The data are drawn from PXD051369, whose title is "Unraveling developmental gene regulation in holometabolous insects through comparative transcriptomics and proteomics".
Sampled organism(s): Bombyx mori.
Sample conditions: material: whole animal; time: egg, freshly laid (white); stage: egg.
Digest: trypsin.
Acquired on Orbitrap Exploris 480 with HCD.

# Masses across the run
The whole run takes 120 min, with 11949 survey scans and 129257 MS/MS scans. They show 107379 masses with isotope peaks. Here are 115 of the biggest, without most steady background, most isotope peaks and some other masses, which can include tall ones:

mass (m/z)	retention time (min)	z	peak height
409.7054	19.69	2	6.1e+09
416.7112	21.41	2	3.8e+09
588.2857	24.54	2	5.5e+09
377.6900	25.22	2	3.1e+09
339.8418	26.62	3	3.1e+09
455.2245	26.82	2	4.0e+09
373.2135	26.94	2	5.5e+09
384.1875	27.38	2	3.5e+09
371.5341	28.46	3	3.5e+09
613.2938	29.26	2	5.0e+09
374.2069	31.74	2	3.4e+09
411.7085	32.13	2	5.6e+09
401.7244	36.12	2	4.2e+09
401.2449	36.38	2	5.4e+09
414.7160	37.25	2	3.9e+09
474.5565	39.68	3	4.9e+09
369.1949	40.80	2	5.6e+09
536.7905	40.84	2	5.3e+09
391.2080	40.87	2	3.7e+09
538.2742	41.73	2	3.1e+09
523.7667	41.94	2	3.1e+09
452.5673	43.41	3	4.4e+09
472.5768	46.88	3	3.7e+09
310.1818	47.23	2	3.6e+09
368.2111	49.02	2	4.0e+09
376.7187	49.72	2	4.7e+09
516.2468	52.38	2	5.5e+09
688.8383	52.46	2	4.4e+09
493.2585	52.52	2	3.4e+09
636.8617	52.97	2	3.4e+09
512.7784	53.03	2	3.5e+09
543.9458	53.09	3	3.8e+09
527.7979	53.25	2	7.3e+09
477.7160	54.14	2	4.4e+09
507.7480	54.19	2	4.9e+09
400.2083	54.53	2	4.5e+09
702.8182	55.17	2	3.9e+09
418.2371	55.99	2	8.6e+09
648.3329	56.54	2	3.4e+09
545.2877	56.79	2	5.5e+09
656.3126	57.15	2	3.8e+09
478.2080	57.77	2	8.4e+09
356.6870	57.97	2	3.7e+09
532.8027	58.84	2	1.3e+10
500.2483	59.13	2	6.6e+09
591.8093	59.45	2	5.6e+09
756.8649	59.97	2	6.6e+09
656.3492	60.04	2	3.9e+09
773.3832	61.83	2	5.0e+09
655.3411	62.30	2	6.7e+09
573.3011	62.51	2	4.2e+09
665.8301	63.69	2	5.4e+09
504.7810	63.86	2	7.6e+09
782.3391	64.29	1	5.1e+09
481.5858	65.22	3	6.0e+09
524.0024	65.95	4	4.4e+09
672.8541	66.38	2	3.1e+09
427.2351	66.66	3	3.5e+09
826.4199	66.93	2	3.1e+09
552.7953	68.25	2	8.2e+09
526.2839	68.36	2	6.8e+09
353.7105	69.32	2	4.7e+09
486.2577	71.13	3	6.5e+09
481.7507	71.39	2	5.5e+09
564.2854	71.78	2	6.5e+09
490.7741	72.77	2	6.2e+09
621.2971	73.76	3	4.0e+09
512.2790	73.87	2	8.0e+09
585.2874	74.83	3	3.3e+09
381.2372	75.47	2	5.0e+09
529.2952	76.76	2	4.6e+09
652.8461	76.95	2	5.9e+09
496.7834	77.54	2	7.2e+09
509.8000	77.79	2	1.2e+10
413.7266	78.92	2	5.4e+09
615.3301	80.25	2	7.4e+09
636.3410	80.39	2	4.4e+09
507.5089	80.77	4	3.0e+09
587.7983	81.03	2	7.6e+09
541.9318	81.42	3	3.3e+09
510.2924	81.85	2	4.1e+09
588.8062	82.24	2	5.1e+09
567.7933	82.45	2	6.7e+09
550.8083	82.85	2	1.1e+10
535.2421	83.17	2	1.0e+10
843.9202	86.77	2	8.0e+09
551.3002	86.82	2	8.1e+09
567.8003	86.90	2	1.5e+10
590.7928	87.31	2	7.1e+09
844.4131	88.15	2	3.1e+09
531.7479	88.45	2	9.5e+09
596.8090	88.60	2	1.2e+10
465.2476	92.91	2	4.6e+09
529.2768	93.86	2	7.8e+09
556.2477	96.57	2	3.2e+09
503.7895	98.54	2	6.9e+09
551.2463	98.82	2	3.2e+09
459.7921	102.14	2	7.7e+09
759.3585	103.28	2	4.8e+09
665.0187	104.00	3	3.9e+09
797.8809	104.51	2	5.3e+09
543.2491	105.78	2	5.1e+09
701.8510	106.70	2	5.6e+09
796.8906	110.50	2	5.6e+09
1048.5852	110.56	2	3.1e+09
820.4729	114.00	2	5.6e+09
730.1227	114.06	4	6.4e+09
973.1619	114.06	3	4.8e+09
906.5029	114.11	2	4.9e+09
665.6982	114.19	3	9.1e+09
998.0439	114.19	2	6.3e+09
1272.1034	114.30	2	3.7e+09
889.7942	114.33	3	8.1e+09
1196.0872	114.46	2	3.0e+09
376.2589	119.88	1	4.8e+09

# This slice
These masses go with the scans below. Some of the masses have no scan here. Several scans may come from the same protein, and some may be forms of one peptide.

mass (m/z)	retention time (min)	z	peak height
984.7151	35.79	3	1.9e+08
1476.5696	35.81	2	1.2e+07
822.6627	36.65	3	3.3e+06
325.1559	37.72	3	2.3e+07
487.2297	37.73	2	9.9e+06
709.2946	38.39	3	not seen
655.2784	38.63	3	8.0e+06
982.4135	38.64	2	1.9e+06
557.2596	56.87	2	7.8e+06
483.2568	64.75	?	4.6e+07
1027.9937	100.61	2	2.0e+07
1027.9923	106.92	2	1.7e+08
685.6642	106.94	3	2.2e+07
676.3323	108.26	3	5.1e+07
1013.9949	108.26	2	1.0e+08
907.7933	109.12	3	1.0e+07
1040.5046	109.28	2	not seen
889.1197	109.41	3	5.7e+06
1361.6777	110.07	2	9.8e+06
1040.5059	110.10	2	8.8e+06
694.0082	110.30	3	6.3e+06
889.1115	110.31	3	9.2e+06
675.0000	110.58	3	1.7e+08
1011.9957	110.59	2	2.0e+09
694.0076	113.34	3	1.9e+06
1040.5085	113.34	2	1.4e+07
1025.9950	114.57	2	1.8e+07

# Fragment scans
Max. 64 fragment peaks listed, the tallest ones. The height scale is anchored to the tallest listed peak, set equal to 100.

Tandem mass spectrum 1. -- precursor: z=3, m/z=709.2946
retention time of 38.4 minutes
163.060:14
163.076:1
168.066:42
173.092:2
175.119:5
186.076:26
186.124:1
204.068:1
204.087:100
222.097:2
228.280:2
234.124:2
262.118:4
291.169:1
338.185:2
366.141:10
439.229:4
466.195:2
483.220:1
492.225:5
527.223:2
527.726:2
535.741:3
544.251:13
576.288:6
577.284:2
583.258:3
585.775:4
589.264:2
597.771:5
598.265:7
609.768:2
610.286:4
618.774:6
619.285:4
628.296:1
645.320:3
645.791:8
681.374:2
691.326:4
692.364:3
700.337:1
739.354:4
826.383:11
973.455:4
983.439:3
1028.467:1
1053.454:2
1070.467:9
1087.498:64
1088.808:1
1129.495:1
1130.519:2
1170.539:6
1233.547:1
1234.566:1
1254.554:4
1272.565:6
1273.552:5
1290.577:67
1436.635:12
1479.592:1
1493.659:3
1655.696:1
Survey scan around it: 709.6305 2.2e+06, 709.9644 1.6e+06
Best match: N(HexNAc2Hex3Fuc1)FSYHTYR
Probability correct: 90%
From: Vitellogenin (VG, Q27309)
Fragment assignments:
HexNAc-2H2O: 168.07
y1+: 175.12
HexNAc-H2O: 186.08
HexNAc: 204.09
a2+: 234.12
b2+: 262.12
y2+: 338.19
HexHexNAc: 366.14
y3+: 439.23
Y0++: 544.25
y4+: 576.29
Y1++: 645.79
y5+: 739.35
y6+: 826.38
y7+: 973.46
Y0+: 1087.50
Y1+: 1290.58
Y1+Fuc+: 1436.64
Y2+: 1493.66
Y3+: 1655.70

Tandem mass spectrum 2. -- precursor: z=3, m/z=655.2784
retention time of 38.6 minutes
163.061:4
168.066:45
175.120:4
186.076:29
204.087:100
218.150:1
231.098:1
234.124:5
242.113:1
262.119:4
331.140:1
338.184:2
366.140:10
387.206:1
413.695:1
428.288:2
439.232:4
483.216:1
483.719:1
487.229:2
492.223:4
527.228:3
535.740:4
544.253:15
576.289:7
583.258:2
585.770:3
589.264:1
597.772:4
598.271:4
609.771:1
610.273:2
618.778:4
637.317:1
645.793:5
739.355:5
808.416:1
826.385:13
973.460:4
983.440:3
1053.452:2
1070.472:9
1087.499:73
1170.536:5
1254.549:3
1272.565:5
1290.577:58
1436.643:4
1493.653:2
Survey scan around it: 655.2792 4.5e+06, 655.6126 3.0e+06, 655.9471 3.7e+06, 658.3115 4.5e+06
Best match: N(HexNAc2Hex2Fuc1)FSYHTYR
Probability correct: 90%
From: Vitellogenin (VG, Q27309)
Fragment assignments:
HexNAc-2H2O: 168.07
y1+: 175.12
HexNAc-H2O: 186.08
HexNAc: 204.09
a2+: 234.12
b2+: 262.12
b3-H2O+: 331.14
y2+: 338.18
HexHexNAc: 366.14
y6++: 413.70
y3+: 439.23
y7++: 487.23
Y0++: 544.25
y4+: 576.29
Y1++: 645.79
y5+: 739.36
y6+: 826.39
y7+: 973.46
Y0+: 1087.50
Y1+: 1290.58
Y1+Fuc+: 1436.64
Y2+: 1493.65

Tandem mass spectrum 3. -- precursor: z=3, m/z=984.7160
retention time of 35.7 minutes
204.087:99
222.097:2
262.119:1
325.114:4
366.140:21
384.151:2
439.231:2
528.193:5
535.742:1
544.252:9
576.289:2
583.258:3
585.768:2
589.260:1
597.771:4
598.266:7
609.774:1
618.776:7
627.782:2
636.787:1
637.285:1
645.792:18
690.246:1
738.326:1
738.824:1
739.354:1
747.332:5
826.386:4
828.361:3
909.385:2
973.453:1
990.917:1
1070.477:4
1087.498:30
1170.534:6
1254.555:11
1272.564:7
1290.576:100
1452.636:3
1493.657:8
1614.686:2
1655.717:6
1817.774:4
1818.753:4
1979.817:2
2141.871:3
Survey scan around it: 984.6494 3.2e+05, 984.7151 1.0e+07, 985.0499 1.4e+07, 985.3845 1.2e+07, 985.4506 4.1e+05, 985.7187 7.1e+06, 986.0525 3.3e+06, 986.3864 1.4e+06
Best match: N(HexNAc2Hex9)FSYHTYR
Probability correct: 90%
From: Vitellogenin (VG, Q27309)
Fragment assignments:
HexNAc: 204.09
b2+: 262.12
HexHexNAc: 366.14
y3+: 439.23
Hex2HexNAc: 528.19
Y0++: 544.25
y4+: 576.29
Y1++: 645.79
y5+: 739.35
Y2++: 747.33
y6+: 826.39
Y3++: 828.36
Y4++: 909.39
y7+: 973.45
Y0+: 1087.50
Y1+: 1290.58
Y2+: 1493.66
Y3+: 1655.72
Y4+: 1817.77
Y5+: 1979.82

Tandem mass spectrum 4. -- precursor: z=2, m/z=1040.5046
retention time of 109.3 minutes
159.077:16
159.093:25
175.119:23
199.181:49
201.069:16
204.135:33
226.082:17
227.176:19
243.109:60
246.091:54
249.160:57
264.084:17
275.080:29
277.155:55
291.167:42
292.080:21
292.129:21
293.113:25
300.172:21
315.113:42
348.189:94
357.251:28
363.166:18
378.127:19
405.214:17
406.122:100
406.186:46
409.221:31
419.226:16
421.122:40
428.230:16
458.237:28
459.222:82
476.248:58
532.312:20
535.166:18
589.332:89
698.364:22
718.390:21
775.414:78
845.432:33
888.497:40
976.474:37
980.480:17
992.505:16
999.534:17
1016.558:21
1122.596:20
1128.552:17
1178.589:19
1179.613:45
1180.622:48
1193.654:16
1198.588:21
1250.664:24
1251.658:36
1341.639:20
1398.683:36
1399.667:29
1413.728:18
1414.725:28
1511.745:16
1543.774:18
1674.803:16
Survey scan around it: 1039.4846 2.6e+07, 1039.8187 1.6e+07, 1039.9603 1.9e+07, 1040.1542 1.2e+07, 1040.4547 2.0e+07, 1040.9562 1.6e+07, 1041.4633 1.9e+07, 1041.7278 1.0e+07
Best match: LYEYLGYWYTE(cam)ANPLK
Probability correct: 25%
Other candidates: LYEYLGYWYTEANPLK(cam) [15%]
Same sequence; the site is what is uncertain.
From: Vitellogenin (VG, Q27309), if the peptide is right
Fragment assignments (best match):
imm. W: 159.09
a2+: 249.16
b2+: 277.16
y3+: 357.25
y8+: 992.51
y9+: 1178.59
y10+: 1341.64
y11+: 1398.68
y12+: 1511.75
y13+: 1674.80

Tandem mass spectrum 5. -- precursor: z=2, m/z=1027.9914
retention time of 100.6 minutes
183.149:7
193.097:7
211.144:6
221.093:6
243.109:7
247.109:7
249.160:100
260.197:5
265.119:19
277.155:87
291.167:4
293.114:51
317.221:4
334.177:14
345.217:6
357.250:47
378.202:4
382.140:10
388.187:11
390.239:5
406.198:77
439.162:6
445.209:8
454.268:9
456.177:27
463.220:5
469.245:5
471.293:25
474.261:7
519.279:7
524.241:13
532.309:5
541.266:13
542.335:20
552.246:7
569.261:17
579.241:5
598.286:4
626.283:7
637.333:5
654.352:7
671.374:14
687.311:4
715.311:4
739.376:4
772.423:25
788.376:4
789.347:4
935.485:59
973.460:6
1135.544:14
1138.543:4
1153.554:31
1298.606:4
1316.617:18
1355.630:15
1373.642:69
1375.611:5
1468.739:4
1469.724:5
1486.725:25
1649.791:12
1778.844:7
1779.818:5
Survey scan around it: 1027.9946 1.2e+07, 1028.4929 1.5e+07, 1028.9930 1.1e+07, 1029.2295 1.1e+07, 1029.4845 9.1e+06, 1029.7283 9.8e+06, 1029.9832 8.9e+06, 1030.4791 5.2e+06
Best match: LYEYLGYW(diox)YTEANPLK
Probability correct: 90%
From: Vitellogenin (VG, Q27309)
Fragment assignments:
int PL-CO: 183.15
int GY-CO: 193.10
int PL: 211.14
int GY: 221.09
int YT-H2O: 247.11
a2+: 249.16
y2+: 260.20
int YT: 265.12
b2+: 277.16
int YE: 293.11
int YLG: 334.18
y3+: 357.25
a3+: 378.20
int YW(diox): 382.14
b3-H2O+: 388.19
b3+: 406.20
int GYW(diox): 439.16
y4-NH3+: 454.27
int YEY: 456.18
int EYLG: 463.22
y4+: 471.29
a4+: 541.27
y5+: 542.34
int LGYW(diox): 552.25
b4+: 569.26
y6-NH3+: 654.35
y6+: 671.37
y7+: 772.42
y8+: 935.49
y9-H2O+: 1135.54
y9+: 1153.55
y10-H2O+: 1298.61
y10+: 1316.62
y11-H2O+: 1355.63
y11+: 1373.64
y12+: 1486.73
y13+: 1649.79
y14+: 1778.84

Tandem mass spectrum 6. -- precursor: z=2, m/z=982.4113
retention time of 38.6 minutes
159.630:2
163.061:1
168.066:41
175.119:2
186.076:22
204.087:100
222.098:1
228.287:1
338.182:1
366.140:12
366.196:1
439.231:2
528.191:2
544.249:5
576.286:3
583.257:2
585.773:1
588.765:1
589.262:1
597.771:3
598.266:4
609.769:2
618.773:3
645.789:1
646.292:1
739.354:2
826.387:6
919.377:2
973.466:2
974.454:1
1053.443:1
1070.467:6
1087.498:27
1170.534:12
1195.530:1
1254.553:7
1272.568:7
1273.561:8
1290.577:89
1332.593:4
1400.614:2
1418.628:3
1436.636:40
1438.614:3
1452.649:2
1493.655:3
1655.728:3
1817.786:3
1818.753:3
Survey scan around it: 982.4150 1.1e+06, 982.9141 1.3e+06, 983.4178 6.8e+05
Best match: N(HexNAc2Hex2Fuc1)FSYHTYR
Probability correct: 90%
From: Vitellogenin (VG, Q27309)
Fragment assignments:
HexNAc-2H2O: 168.07
y1+: 175.12
HexNAc-H2O: 186.08
HexNAc: 204.09
y2+: 338.18
HexHexNAc: 366.14
y3+: 439.23
Hex2HexNAc: 528.19
Y0++: 544.25
y4+: 576.29
Y1++: 645.79
Y1++ iso1: 646.29
y5+: 739.35
y6+: 826.39
Y0+: 1087.50
Y1+: 1290.58
Y1+Fuc+: 1436.64
Y2+: 1493.66

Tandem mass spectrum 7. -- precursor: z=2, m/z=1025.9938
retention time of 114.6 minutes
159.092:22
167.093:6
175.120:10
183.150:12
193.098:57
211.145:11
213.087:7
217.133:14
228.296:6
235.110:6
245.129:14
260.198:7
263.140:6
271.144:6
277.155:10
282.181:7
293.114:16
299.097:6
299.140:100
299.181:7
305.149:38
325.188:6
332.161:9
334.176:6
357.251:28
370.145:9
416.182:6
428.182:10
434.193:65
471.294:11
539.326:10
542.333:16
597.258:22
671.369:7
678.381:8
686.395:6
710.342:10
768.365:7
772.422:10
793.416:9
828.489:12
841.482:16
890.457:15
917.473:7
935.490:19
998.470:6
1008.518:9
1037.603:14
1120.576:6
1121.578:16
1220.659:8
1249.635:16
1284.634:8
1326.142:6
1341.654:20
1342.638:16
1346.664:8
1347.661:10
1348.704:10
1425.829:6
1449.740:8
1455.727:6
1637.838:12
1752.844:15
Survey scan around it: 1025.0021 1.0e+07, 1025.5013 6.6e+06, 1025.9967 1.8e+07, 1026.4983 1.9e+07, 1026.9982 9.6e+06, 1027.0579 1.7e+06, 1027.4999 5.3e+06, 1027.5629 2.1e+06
Against scan 5, this peptide measures about 4.00 Da lighter. Recurring here: scan 5's y2+, y3+, y4+, y5+, y6+, y7+ and y8+.
Best match: (fo)-LYEYLGYWYTEANPLK
Probability correct: 85%
From: Vitellogenin (VG, Q27309)
Fragment assignments:
imm. W: 159.09
y2+: 260.20
a2+: 277.16
b2+: 305.15
int NPL: 325.19
int YLG: 334.18
y3+: 357.25
b3-H2O+: 416.18
b3+: 434.19
y4+: 471.29
y5+: 542.33
b4+: 597.26
y6+: 671.37
b5+: 710.34
y7+: 772.42
y8-H2O+: 917.47
y8+: 935.49
y9+: 1121.58
y10+: 1284.63
y11+: 1341.65

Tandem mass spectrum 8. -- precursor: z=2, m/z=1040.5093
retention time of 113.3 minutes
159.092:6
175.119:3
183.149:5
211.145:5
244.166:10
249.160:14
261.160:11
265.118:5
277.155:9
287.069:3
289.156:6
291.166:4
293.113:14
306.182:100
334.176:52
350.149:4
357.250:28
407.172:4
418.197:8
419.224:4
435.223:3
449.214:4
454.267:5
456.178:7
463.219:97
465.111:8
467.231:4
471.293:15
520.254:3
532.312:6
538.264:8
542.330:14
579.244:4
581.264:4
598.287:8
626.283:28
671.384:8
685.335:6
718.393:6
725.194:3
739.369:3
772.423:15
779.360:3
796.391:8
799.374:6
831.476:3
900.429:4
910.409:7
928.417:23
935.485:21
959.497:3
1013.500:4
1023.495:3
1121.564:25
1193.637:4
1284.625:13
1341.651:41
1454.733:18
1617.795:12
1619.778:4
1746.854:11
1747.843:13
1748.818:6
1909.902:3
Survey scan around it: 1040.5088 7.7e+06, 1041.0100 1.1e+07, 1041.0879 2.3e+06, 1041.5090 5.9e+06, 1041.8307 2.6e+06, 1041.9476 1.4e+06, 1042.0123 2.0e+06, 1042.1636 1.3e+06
Compared with scan 5, the neutral mass is about 25.04 Da heavier. Shared peaks include that scan's y3+, y4+, y5+, y7+ and y8+. Moved by the same mass: scan 5's y10+ to 1341.65 (y11+ here).
Best match: (cam)-LYEYLGYWYTEANPLK
Probability correct: 85%
From: Vitellogenin (VG, Q27309)
Fragment assignments:
imm. W: 159.09
int PL-CO: 183.15
int PL: 211.15
int YL-CO: 249.16
int YT: 265.12
int YL: 277.16
int YE: 293.11
a2+: 306.18
b2+: 334.18
int YW: 350.15
y3+: 357.25
int GYW: 407.17
a3+: 435.22
y4-NH3+: 454.27
int YEY: 456.18
b3+: 463.22
y4+: 471.29
int LGYW: 520.25
y5+: 542.33
a4+: 598.29
b4+: 626.28
b5+: 739.37
y7+: 772.42
b6+: 796.39
y8+: 935.49
y9+: 1121.56
y10+: 1284.63
y11+: 1341.65
y12+: 1454.73
y13+: 1617.80
y14+: 1746.85
y14+ iso1: 1747.84
y15+: 1909.90

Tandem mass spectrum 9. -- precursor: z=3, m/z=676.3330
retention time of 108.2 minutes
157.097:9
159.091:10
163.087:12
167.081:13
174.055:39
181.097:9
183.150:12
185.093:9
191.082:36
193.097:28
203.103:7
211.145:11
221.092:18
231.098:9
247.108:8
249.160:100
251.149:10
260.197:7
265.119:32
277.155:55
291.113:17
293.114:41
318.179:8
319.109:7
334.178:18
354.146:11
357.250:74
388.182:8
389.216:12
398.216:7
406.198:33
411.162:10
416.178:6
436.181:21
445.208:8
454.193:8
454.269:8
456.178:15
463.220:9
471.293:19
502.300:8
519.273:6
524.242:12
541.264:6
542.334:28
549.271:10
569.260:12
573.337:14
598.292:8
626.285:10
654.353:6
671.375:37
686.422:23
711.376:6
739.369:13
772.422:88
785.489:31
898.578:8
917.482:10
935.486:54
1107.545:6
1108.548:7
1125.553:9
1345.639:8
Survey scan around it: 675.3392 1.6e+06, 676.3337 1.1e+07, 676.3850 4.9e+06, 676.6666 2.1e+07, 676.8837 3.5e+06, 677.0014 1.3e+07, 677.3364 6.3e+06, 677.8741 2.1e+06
Compared with scan 8, the neutral mass is about 53.03 Da lighter. Shared peaks include that scan's y3+, y4+, y5+, y7+ and y8+.
Best match: LYEYLGYW(kyn)YTEANPLK
Probability correct: 90%
From: Vitellogenin (VG, Q27309)
Fragment assignments:
imm. W: 159.09
int PL-CO: 183.15
int GY-CO: 193.10
int TE-CO: 203.10
int PL: 211.15
int GY: 221.09
int TE: 231.10
int YT-H2O: 247.11
a2+: 249.16
y2+: 260.20
int YT: 265.12
b2+: 277.16
int YE: 293.11
int YLG: 334.18
int YW(kyn): 354.15
y3+: 357.25
b3+: 406.20
int TEAN: 416.18
y4-NH3+: 454.27
int YEY: 456.18
int EYLG: 463.22
y4+: 471.29
a4+: 541.26
y5+: 542.33
b4+: 569.26
y6-NH3+: 654.35
y6+: 671.38
a6+: 711.38
b6+: 739.37
y7+: 772.42
y8-H2O+: 917.48
y8+: 935.49
y9-H2O+: 1107.55
y9-H2O+ iso1: 1108.55
y9+: 1125.55
y11+: 1345.64

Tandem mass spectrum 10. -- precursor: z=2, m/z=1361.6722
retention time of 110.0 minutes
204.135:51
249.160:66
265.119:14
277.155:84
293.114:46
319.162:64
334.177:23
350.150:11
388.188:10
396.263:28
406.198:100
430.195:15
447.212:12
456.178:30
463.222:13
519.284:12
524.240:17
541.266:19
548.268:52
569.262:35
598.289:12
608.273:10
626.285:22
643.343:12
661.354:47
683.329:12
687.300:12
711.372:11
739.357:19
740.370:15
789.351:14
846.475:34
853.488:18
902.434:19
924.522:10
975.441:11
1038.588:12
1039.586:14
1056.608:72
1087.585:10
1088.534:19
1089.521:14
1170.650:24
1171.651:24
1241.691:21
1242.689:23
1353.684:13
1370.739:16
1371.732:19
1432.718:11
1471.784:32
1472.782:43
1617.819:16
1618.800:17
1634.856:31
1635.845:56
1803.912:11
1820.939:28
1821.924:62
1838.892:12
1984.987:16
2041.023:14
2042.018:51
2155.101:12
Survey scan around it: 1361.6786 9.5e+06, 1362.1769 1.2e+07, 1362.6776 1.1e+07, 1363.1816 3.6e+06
Compared with scan 5, this peptide measures about 667.36 Da heavier. Recurring here: that scan's b2+, b3+ and b4+. Moved by the same mass: that scan's y9+ to 1820.94 (y15+ here), y11+ to 2041.02 (y17+ here).
Best match: LYEYLGYWYTEANPLK(cm)LTQNGK
Probability correct: 70%
From: Vitellogenin (VG, Q27309), if the peptide is right
Fragment assignments:
y2+: 204.14
a2+: 249.16
int YT: 265.12
b2+: 277.16
int YE: 293.11
int YLG: 334.18
int YW: 350.15
b3-H2O+: 388.19
b3+: 406.20
int YEY: 456.18
int EYLG: 463.22
a4+: 541.27
b4+: 569.26
y6-NH3+: 643.34
y7+: 846.48
b7+: 902.43
y9-H2O+: 1038.59
y9-NH3+: 1039.59
y9+: 1056.61
b17++: 1088.53
y10+: 1170.65
y10+ iso1: 1171.65
y11+: 1241.69
y11+ iso1: 1242.69
y12+: 1370.74
y12+ iso1: 1371.73
y13+: 1471.78
y13+ iso1: 1472.78
y14-NH3+: 1617.82
y14+: 1634.86
y15-NH3+: 1803.91
y15+: 1820.94
y17+: 2041.02

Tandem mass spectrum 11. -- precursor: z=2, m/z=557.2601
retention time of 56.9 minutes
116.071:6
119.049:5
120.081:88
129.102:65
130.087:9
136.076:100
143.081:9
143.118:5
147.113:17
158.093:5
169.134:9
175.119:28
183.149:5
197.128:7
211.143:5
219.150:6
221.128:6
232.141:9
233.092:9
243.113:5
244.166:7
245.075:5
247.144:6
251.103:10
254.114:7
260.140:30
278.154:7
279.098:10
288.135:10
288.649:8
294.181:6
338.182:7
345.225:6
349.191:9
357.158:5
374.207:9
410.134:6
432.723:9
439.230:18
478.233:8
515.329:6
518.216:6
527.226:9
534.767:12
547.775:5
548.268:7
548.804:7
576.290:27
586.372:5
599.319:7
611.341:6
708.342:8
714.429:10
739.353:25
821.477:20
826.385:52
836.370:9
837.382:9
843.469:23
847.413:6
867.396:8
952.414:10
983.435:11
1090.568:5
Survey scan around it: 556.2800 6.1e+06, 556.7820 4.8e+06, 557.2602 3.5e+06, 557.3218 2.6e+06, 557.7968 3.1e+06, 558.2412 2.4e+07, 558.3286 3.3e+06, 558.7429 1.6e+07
Best match: (+26)-NFSYHTYR
Probability correct: 85%
From: Vitellogenin (VG, Q27309)
Fragment assignments:
imm. F: 120.08
imm. Y: 136.08
y1-NH3+: 158.09
y1+: 175.12
int SY-H2O: 233.09
int SY: 251.10
a2+: 260.14
b2+: 288.14
y4++: 288.65
y2+: 338.18
b3-H2O+: 357.16
y3+: 439.23
y4+: 576.29
y5+: 739.35
y6+: 826.39

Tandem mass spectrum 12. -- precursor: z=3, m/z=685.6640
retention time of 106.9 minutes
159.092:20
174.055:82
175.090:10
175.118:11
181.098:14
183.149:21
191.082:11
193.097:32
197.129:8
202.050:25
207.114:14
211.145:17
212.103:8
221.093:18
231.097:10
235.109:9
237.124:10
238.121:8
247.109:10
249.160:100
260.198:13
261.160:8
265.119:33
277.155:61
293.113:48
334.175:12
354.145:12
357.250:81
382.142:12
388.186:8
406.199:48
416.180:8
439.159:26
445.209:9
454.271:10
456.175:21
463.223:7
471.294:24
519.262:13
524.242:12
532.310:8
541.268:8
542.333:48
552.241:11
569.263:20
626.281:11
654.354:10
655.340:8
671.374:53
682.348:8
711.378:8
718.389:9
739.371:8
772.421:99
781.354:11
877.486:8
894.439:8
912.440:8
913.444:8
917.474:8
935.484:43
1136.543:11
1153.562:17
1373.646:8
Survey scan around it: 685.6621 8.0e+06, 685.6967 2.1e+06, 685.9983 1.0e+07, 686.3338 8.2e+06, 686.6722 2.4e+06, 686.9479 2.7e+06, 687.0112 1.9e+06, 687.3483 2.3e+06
The same neutral mass as scan 5, in a different charge state, but 6 min later. Shared peaks include that scan's y3+, y4+, y5+, y6+, y7+, y8+, y9+ and y11+.
Best match: LYEYLGYW(diox)YTEANPLK
Probability correct: 90%
From: Vitellogenin (VG, Q27309)
Fragment assignments:
imm. W: 159.09
int PL-CO: 183.15
int GY-CO: 193.10
int PL: 211.15
int NP: 212.10
int GY: 221.09
int TE: 231.10
int YT-CO: 237.12
int YT-H2O: 247.11
a2+: 249.16
y2+: 260.20
int YT: 265.12
b2+: 277.16
int YE: 293.11
int YLG: 334.18
int YW(diox)-CO: 354.15
y3+: 357.25
int YW(diox): 382.14
b3-H2O+: 388.19
b3+: 406.20
int TEAN: 416.18
y4-NH3+: 454.27
int YEY: 456.18
int EYLG: 463.22
y4+: 471.29
a4+: 541.27
y5+: 542.33
b4+: 569.26
y6-NH3+: 654.35
y6+: 671.37
b5+: 682.35
a6+: 711.38
b6+: 739.37
y7+: 772.42
y8-H2O+: 917.47
y8+: 935.48
y9-NH3+: 1136.54
y9+: 1153.56
y11+: 1373.65

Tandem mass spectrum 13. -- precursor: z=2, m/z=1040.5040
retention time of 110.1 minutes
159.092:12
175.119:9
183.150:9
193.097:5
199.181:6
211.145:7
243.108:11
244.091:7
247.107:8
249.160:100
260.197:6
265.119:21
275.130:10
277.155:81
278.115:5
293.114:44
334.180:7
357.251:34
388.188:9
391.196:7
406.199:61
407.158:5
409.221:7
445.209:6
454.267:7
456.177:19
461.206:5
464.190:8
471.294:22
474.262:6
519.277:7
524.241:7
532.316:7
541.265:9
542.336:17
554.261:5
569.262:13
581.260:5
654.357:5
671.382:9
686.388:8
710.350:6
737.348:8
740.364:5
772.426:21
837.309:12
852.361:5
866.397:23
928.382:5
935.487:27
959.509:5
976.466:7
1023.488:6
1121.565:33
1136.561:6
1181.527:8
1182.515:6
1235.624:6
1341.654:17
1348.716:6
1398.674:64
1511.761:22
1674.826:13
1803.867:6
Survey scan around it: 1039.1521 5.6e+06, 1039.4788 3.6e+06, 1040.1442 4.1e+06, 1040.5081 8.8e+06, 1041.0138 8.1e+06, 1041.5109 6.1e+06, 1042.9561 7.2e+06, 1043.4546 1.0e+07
Best match: unidentified

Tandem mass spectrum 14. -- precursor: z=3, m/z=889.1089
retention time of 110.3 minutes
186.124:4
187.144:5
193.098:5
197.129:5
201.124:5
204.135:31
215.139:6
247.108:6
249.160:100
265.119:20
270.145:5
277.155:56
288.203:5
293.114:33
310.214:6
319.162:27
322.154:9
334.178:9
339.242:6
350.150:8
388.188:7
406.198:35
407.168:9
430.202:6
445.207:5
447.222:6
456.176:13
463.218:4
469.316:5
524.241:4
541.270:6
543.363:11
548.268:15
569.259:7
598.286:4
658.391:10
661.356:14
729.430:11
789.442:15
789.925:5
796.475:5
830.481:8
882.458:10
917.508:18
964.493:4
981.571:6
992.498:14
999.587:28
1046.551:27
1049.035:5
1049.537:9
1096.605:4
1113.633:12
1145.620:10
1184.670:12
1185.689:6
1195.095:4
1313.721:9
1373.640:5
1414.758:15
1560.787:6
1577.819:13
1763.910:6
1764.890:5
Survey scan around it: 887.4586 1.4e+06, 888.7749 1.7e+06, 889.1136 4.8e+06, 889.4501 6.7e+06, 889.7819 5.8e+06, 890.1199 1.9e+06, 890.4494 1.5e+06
Compared with scan 12, this peptide measures about 610.33 Da heavier. Shared peaks include that scan's b2+, b3+ and b4+. Shifted by that mass: that scan's y9+ to 1763.91 (y15+ here).
Best match: LYEYLGYWYTEANPLKLTQN(deam)GK
Probability correct: 99%
From: Vitellogenin (VG, Q27309)
Fragment assignments:
y2-H2O+: 186.12
int LT-CO: 187.14
int LT-H2O: 197.13
y2+: 204.14
int LT: 215.14
int YT-H2O: 247.11
a2+: 249.16
int YT: 265.12
b2+: 277.16
int YE: 293.11
y3+: 319.16
int YW-CO: 322.15
int YLG: 334.18
int PLK: 339.24
int YW: 350.15
b3-H2O+: 388.19
b3+: 406.20
y4-NH3+: 430.20
y4+: 447.22
int YEY: 456.18
int EYLG: 463.22
a4+: 541.27
y5+: 548.27
b4+: 569.26
y6+: 661.36
y7+: 789.44
y15++: 882.46
y9-H2O+: 981.57
y17++: 992.50
y9+: 999.59
y18++: 1049.04
y18++ iso1: 1049.54
y10-NH3+: 1096.61
y10+: 1113.63
y11+: 1184.67
y20++: 1195.10
y12+: 1313.72
y13+: 1414.76
y14-NH3+: 1560.79
y14+: 1577.82
y15+: 1763.91

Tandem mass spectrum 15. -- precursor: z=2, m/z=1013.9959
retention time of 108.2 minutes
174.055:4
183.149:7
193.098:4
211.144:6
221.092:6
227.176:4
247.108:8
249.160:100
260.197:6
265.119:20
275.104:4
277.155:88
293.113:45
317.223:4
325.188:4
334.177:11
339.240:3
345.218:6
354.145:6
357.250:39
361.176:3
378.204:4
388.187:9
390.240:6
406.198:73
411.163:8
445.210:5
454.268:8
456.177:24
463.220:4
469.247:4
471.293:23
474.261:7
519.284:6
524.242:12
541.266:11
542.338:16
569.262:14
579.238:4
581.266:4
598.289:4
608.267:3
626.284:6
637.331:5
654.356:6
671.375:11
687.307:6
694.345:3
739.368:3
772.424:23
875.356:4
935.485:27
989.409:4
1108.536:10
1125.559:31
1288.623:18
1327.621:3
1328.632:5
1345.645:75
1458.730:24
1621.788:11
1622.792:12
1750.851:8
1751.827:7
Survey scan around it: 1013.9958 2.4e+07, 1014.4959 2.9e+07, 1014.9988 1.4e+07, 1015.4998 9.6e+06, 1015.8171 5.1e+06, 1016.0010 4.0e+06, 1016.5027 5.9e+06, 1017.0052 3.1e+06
Same neutral mass as scan 9, at another charge and at about the same time. The peaks in common include that scan's y2+, y3+, y4+, y6+, y7+, y8+, y9+ and y11+.
Best match: LYEYLGYW(kyn)YTEANPLK
Probability correct: 90%
From: Vitellogenin (VG, Q27309)
Fragment assignments:
int PL-CO: 183.15
int GY-CO: 193.10
int PL: 211.14
int GY: 221.09
int YT-H2O: 247.11
a2+: 249.16
y2+: 260.20
int YT: 265.12
int YE-H2O: 275.10
b2+: 277.16
int YE: 293.11
int NPL: 325.19
int YLG: 334.18
y3-H2O+: 339.24
int YW(kyn): 354.15
y3+: 357.25
a3+: 378.20
b3-H2O+: 388.19
b3+: 406.20
y4-NH3+: 454.27
int YEY: 456.18
int EYLG: 463.22
y4+: 471.29
a4+: 541.27
b4+: 569.26
y6+: 671.38
b6+: 739.37
y7+: 772.42
y8+: 935.49
y9-NH3+: 1108.54
y9+: 1125.56
y10+: 1288.62
y11+: 1345.65
y12+: 1458.73
y13+: 1621.79
y13+ iso1: 1622.79
y14+: 1750.85

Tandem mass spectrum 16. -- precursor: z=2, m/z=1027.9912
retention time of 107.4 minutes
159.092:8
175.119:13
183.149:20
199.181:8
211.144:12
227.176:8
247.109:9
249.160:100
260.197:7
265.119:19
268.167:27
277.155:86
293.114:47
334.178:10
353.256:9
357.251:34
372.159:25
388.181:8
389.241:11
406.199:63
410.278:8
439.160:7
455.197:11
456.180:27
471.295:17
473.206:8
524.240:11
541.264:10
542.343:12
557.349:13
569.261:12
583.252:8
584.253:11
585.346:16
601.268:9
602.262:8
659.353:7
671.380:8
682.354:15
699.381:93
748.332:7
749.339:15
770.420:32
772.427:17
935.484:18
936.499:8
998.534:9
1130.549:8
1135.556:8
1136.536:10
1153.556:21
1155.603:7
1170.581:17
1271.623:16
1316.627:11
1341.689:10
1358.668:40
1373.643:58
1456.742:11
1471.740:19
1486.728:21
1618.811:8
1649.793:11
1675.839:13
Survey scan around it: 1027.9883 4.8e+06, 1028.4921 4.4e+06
Same precursor as scan 5, but 7 min later. Shared peaks include that scan's y6+, y7+, y8+, y9+, y10+, y11+, y12+ and y13+.
Best match: LYEYLGYW(diox)YTEANPLK
Probability correct: 90%
From: Vitellogenin (VG, Q27309)
Fragment assignments:
imm. W: 159.09
int PL-CO: 183.15
int PL: 211.14
int YT-H2O: 247.11
a2+: 249.16
y2+: 260.20
int YT: 265.12
b2+: 277.16
int YE: 293.11
int YLG: 334.18
y3+: 357.25
b3+: 406.20
int GYW(diox): 439.16
int YEY: 456.18
y4+: 471.30
a4+: 541.26
b4+: 569.26
y6+: 671.38
b5+: 682.35
y7+: 772.43
y8+: 935.48
y9-H2O+: 1135.56
y9-NH3+: 1136.54
y9+: 1153.56
y10+: 1316.63
y11+: 1373.64
y12+: 1486.73
y13+: 1649.79

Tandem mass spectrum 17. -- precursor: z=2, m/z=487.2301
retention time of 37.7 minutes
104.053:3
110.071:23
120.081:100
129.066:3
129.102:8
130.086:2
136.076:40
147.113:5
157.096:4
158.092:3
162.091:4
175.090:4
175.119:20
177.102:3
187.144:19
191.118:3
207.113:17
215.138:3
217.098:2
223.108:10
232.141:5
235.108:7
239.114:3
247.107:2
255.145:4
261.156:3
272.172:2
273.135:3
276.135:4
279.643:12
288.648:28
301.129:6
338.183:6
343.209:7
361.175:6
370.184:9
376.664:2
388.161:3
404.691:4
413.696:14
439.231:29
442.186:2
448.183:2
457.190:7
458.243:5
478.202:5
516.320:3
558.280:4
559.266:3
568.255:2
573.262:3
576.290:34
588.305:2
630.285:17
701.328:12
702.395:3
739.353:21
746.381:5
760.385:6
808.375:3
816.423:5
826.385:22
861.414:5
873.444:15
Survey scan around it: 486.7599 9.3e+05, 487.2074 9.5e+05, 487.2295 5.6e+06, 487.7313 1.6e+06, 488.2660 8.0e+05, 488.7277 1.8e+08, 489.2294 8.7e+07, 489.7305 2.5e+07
Relative to scan 11, this peptide measures about 140.06 Da lighter. The peaks in common include that scan's y1+, y2+, y3+, y4+, y4++, y5+ and y6+.
Best match: FSYHTYR
Probability correct: 99%
From: Vitellogenin (VG, Q27309)
Fragment assignments:
imm. H: 110.07
imm. F: 120.08
imm. Y: 136.08
y1-NH3+: 158.09
y1+: 175.12
a2+: 207.11
b2-H2O+: 217.10
b2+: 235.11
int HT: 239.11
int YH-CO: 273.14
y4-H2O++: 279.64
y4++: 288.65
int YH: 301.13
y2+: 338.18
y5-H2O++: 361.18
y5++: 370.18
int SYH: 388.16
y6-H2O++: 404.69
y6++: 413.70
y3+: 439.23
y4-H2O+: 558.28
y4-NH3+: 559.27
y4+: 576.29
y5+: 739.35
y6-H2O+: 808.38
y6+: 826.39

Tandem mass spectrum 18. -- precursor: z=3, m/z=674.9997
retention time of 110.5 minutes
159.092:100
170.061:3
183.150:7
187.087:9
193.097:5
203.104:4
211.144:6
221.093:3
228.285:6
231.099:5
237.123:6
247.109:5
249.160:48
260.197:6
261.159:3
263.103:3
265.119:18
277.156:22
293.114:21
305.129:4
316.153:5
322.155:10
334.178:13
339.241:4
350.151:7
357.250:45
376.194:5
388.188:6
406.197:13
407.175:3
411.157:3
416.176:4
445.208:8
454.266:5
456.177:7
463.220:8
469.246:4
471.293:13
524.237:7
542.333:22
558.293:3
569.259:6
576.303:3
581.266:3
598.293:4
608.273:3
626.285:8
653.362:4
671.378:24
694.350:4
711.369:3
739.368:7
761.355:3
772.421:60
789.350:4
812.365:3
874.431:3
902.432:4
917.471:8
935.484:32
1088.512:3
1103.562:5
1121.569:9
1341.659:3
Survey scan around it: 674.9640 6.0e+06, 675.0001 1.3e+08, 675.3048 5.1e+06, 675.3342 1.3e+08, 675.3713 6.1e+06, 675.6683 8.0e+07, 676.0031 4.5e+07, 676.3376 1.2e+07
Compared with scan 8, the neutral mass is about 57.03 Da lighter. Shared peaks include scan 8's y3+, y4+, y5+, y7+, y8+, y9+ and y11+. Shifted by that mass: scan 8's b2+ to 277.16, b3+ to 406.20, b4+ to 569.26, b6+ to 739.37.
Best match: LYEYLGYWYTEANPLK
Probability correct: 99%
From: Vitellogenin (VG, Q27309)
Fragment assignments:
imm. W: 159.09
int PL-CO: 183.15
int GY-CO: 193.10
int TE-CO: 203.10
int PL: 211.14
int GY: 221.09
int TE: 231.10
int YT-CO: 237.12
int YT-H2O: 247.11
a2+: 249.16
y2+: 260.20
int YT: 265.12
b2+: 277.16
int YE: 293.11
int YW-CO: 322.16
int YLG: 334.18
y3-H2O+: 339.24
int YW: 350.15
y3+: 357.25
b3-H2O+: 388.19
b3+: 406.20
int GYW: 407.18
int TEAN: 416.18
y4-NH3+: 454.27
int YEY: 456.18
int EYLG: 463.22
y4+: 471.29
y5+: 542.33
b4+: 569.26
y6-H2O+: 653.36
y6+: 671.38
a6+: 711.37
b6+: 739.37
y7+: 772.42
a7+: 874.43
b7+: 902.43
y8-H2O+: 917.47
y8+: 935.48
b8+: 1088.51
y9-H2O+: 1103.56
y9+: 1121.57
y11+: 1341.66

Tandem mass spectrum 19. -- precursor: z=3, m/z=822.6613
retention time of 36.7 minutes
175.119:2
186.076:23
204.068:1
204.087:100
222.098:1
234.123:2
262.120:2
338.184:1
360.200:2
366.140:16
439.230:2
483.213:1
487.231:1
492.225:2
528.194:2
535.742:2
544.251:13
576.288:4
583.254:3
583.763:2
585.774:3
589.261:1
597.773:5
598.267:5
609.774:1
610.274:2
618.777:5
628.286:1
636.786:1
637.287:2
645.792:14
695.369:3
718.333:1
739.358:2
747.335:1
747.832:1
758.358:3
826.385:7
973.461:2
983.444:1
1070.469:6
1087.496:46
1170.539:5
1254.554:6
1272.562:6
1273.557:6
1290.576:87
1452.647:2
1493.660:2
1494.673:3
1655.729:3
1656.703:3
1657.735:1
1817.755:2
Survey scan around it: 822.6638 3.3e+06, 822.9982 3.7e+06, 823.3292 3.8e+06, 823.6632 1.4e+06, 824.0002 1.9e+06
Best match: N(HexNAc2Hex6)FSYHTYR
Probability correct: 90%
From: Vitellogenin (VG, Q27309)
Fragment assignments:
y1+: 175.12
HexNAc-H2O: 186.08
HexNAc: 204.09
a2+: 234.12
b2+: 262.12
y2+: 338.18
HexHexNAc: 366.14
y3+: 439.23
y7++: 487.23
Hex2HexNAc: 528.19
Y0++: 544.25
y4+: 576.29
Y1++: 645.79
y5+: 739.36
Y2++: 747.34
Y2++ iso1: 747.83
y6+: 826.39
y7+: 973.46
Y0+: 1087.50
Y1+: 1290.58
Y2+: 1493.66
Y2+ iso1: 1494.67
Y3+: 1655.73
Y4+: 1817.76

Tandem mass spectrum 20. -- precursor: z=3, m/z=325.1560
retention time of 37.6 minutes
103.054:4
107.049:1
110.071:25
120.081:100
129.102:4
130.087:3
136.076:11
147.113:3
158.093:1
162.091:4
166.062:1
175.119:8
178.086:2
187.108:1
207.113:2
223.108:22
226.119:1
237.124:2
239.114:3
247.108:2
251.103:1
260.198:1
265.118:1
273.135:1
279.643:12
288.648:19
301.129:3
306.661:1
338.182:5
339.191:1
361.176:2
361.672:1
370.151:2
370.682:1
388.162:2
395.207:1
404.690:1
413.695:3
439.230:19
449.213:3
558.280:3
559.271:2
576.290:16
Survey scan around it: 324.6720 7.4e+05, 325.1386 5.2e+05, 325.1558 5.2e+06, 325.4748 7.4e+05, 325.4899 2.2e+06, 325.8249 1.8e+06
The same neutral mass as scan 17, in a different charge state and at about the same time. Shared peaks include scan 17's y1+, y2+, y3+, y4+, y4++ and y6++.
Best match: FSYHTYR
Probability correct: 99%
From: Vitellogenin (VG, Q27309)
Fragment assignments:
imm. H: 110.07
imm. F: 120.08
imm. Y: 136.08
y1-NH3+: 158.09
y1+: 175.12
a2+: 207.11
int SY-CO: 223.11
int TY-CO: 237.12
int HT: 239.11
int TY-H2O: 247.11
int SY: 251.10
int TY: 265.12
int YH-CO: 273.14
y4-H2O++: 279.64
y4++: 288.65
int YH: 301.13
y2+: 338.18
y5-H2O++: 361.18
int SYH-H2O: 370.15
int SYH: 388.16
y6-H2O++: 404.69
y6++: 413.70
y3+: 439.23
y4-H2O+: 558.28
y4+: 576.29

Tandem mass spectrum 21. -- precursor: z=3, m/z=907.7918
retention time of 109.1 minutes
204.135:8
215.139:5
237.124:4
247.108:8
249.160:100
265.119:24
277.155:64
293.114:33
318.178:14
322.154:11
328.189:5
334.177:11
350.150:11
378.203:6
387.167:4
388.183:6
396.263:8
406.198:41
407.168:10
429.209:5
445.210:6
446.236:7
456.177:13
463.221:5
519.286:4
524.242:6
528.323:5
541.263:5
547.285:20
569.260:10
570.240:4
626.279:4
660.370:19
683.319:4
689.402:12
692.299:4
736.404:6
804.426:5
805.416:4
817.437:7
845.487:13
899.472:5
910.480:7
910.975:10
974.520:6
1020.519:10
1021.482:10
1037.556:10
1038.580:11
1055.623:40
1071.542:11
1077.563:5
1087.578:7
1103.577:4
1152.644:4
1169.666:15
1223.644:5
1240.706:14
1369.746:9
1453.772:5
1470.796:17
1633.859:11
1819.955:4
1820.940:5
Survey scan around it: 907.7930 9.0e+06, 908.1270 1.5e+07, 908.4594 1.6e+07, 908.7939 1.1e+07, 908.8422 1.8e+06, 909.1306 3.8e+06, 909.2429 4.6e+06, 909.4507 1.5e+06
Compared with scan 14, the neutral mass is about 56.05 Da heavier. Recurring here: scan 14's b2+, b3+, b4+ and y2+. Shifted by that mass: that scan's y7+ to 845.49, y9+ to 1055.62, y10+ to 1169.67, y11+ to 1240.71, y12+ to 1369.75.
Best match: LYEYLGYWYTEANPLK(cam)LTQNGK
Probability correct: 90%
From: Vitellogenin (VG, Q27309)
Fragment assignments:
y2+: 204.14
int LT: 215.14
int YT-CO: 237.12
int YT-H2O: 247.11
a2+: 249.16
int YT: 265.12
b2+: 277.16
int YE: 293.11
y3+: 318.18
int YW-CO: 322.15
int YLG: 334.18
int YW: 350.15
a3+: 378.20
int PLK(cam): 396.26
b3+: 406.20
y4-NH3+: 429.21
y4+: 446.24
int YEY: 456.18
int EYLG: 463.22
y5+: 547.29
b4+: 569.26
int GYWY: 570.24
y6+: 660.37
y14++: 817.44
y7+: 845.49
y15++: 910.48
y15++ iso1: 910.98
y17++: 1020.52
y9+: 1055.62
y10-NH3+: 1152.64
y10+: 1169.67
y11+: 1240.71
y12+: 1369.75
y13-NH3+: 1453.77
y13+: 1470.80
y14+: 1633.86
y15+: 1819.96

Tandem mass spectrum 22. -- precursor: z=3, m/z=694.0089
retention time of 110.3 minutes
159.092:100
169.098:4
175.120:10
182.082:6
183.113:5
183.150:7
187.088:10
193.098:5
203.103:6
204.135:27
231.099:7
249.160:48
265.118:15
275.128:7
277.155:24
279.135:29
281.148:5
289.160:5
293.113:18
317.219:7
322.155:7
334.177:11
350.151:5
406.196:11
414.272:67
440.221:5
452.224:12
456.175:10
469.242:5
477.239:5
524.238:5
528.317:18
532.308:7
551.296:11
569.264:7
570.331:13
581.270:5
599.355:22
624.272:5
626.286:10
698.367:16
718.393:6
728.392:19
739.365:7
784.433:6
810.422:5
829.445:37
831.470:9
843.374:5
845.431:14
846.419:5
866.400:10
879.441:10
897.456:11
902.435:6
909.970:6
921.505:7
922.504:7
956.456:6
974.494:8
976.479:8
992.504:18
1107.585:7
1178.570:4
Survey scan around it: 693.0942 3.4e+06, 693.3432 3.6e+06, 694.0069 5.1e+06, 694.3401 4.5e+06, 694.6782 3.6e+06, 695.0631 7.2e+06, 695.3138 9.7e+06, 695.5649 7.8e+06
Best match: no reliable match

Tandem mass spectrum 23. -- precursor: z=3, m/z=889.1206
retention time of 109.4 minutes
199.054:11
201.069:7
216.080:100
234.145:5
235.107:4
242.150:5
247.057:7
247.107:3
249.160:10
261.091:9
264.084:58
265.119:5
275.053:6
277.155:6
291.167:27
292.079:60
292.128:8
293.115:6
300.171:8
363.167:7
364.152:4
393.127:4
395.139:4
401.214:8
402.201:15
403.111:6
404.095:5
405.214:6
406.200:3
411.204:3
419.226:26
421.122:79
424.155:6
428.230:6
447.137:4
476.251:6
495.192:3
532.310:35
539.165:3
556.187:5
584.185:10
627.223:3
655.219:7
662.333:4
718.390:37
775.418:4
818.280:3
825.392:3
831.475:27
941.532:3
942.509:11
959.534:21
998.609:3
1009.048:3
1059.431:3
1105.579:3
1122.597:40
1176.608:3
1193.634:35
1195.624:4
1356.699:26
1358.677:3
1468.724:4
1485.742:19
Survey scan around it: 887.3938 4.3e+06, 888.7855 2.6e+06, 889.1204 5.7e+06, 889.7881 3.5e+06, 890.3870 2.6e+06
Best match: unidentified

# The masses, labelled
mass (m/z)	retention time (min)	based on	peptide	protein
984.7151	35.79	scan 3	N(HexNAc2Hex9)FSYHTYR	VG
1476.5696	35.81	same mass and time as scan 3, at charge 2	N(HexNAc2Hex9)FSYHTYR	VG
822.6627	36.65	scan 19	N(HexNAc2Hex6)FSYHTYR	VG
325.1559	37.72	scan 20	FSYHTYR	VG
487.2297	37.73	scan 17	FSYHTYR	VG
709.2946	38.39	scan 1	N(HexNAc2Hex3Fuc1)FSYHTYR	VG
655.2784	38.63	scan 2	N(HexNAc2Hex2Fuc1)FSYHTYR	VG
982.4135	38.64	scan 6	N(HexNAc2Hex2Fuc1)FSYHTYR	VG
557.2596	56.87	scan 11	(+26)-NFSYHTYR	VG
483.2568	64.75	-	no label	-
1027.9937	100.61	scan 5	LYEYLGYW(diox)YTEANPLK	VG
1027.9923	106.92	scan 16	LYEYLGYW(diox)YTEANPLK	VG
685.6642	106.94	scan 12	LYEYLGYW(diox)YTEANPLK	VG
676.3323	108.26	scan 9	LYEYLGYW(kyn)YTEANPLK	VG
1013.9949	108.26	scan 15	LYEYLGYW(kyn)YTEANPLK	VG
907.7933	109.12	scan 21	LYEYLGYWYTEANPLK(cam)LTQNGK	VG
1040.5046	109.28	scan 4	LYEYLGYWYTE(cam)ANPLK (only a guess)	VG, if the peptide is right
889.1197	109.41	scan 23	no label	-
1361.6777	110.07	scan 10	LYEYLGYWYTEANPLK(cm)LTQNGK (uncertain)	VG, if the peptide is right
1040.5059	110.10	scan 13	no label	-
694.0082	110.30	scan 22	no label	-
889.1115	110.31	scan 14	LYEYLGYWYTEANPLKLTQN(deam)GK	VG
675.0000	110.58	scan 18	LYEYLGYWYTEANPLK	VG
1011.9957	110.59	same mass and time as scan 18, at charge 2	LYEYLGYWYTEANPLK	VG
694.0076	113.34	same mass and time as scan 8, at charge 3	(cam)-LYEYLGYWYTEANPLK	VG
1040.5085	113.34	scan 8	(cam)-LYEYLGYWYTEANPLK	VG
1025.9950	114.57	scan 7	(fo)-LYEYLGYWYTEANPLK	VG

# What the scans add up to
- Scans 1, 2, 3, 5, 6, 7, 8, 9, 11, 12, 14, 15, 16, 17, 18, 19, 20 and 21: 4 peptides of Vitellogenin (VG, Q27309). These scans cover residues 1357-1386 of its 1782 residues. Scans 4 and 10 may belong here too.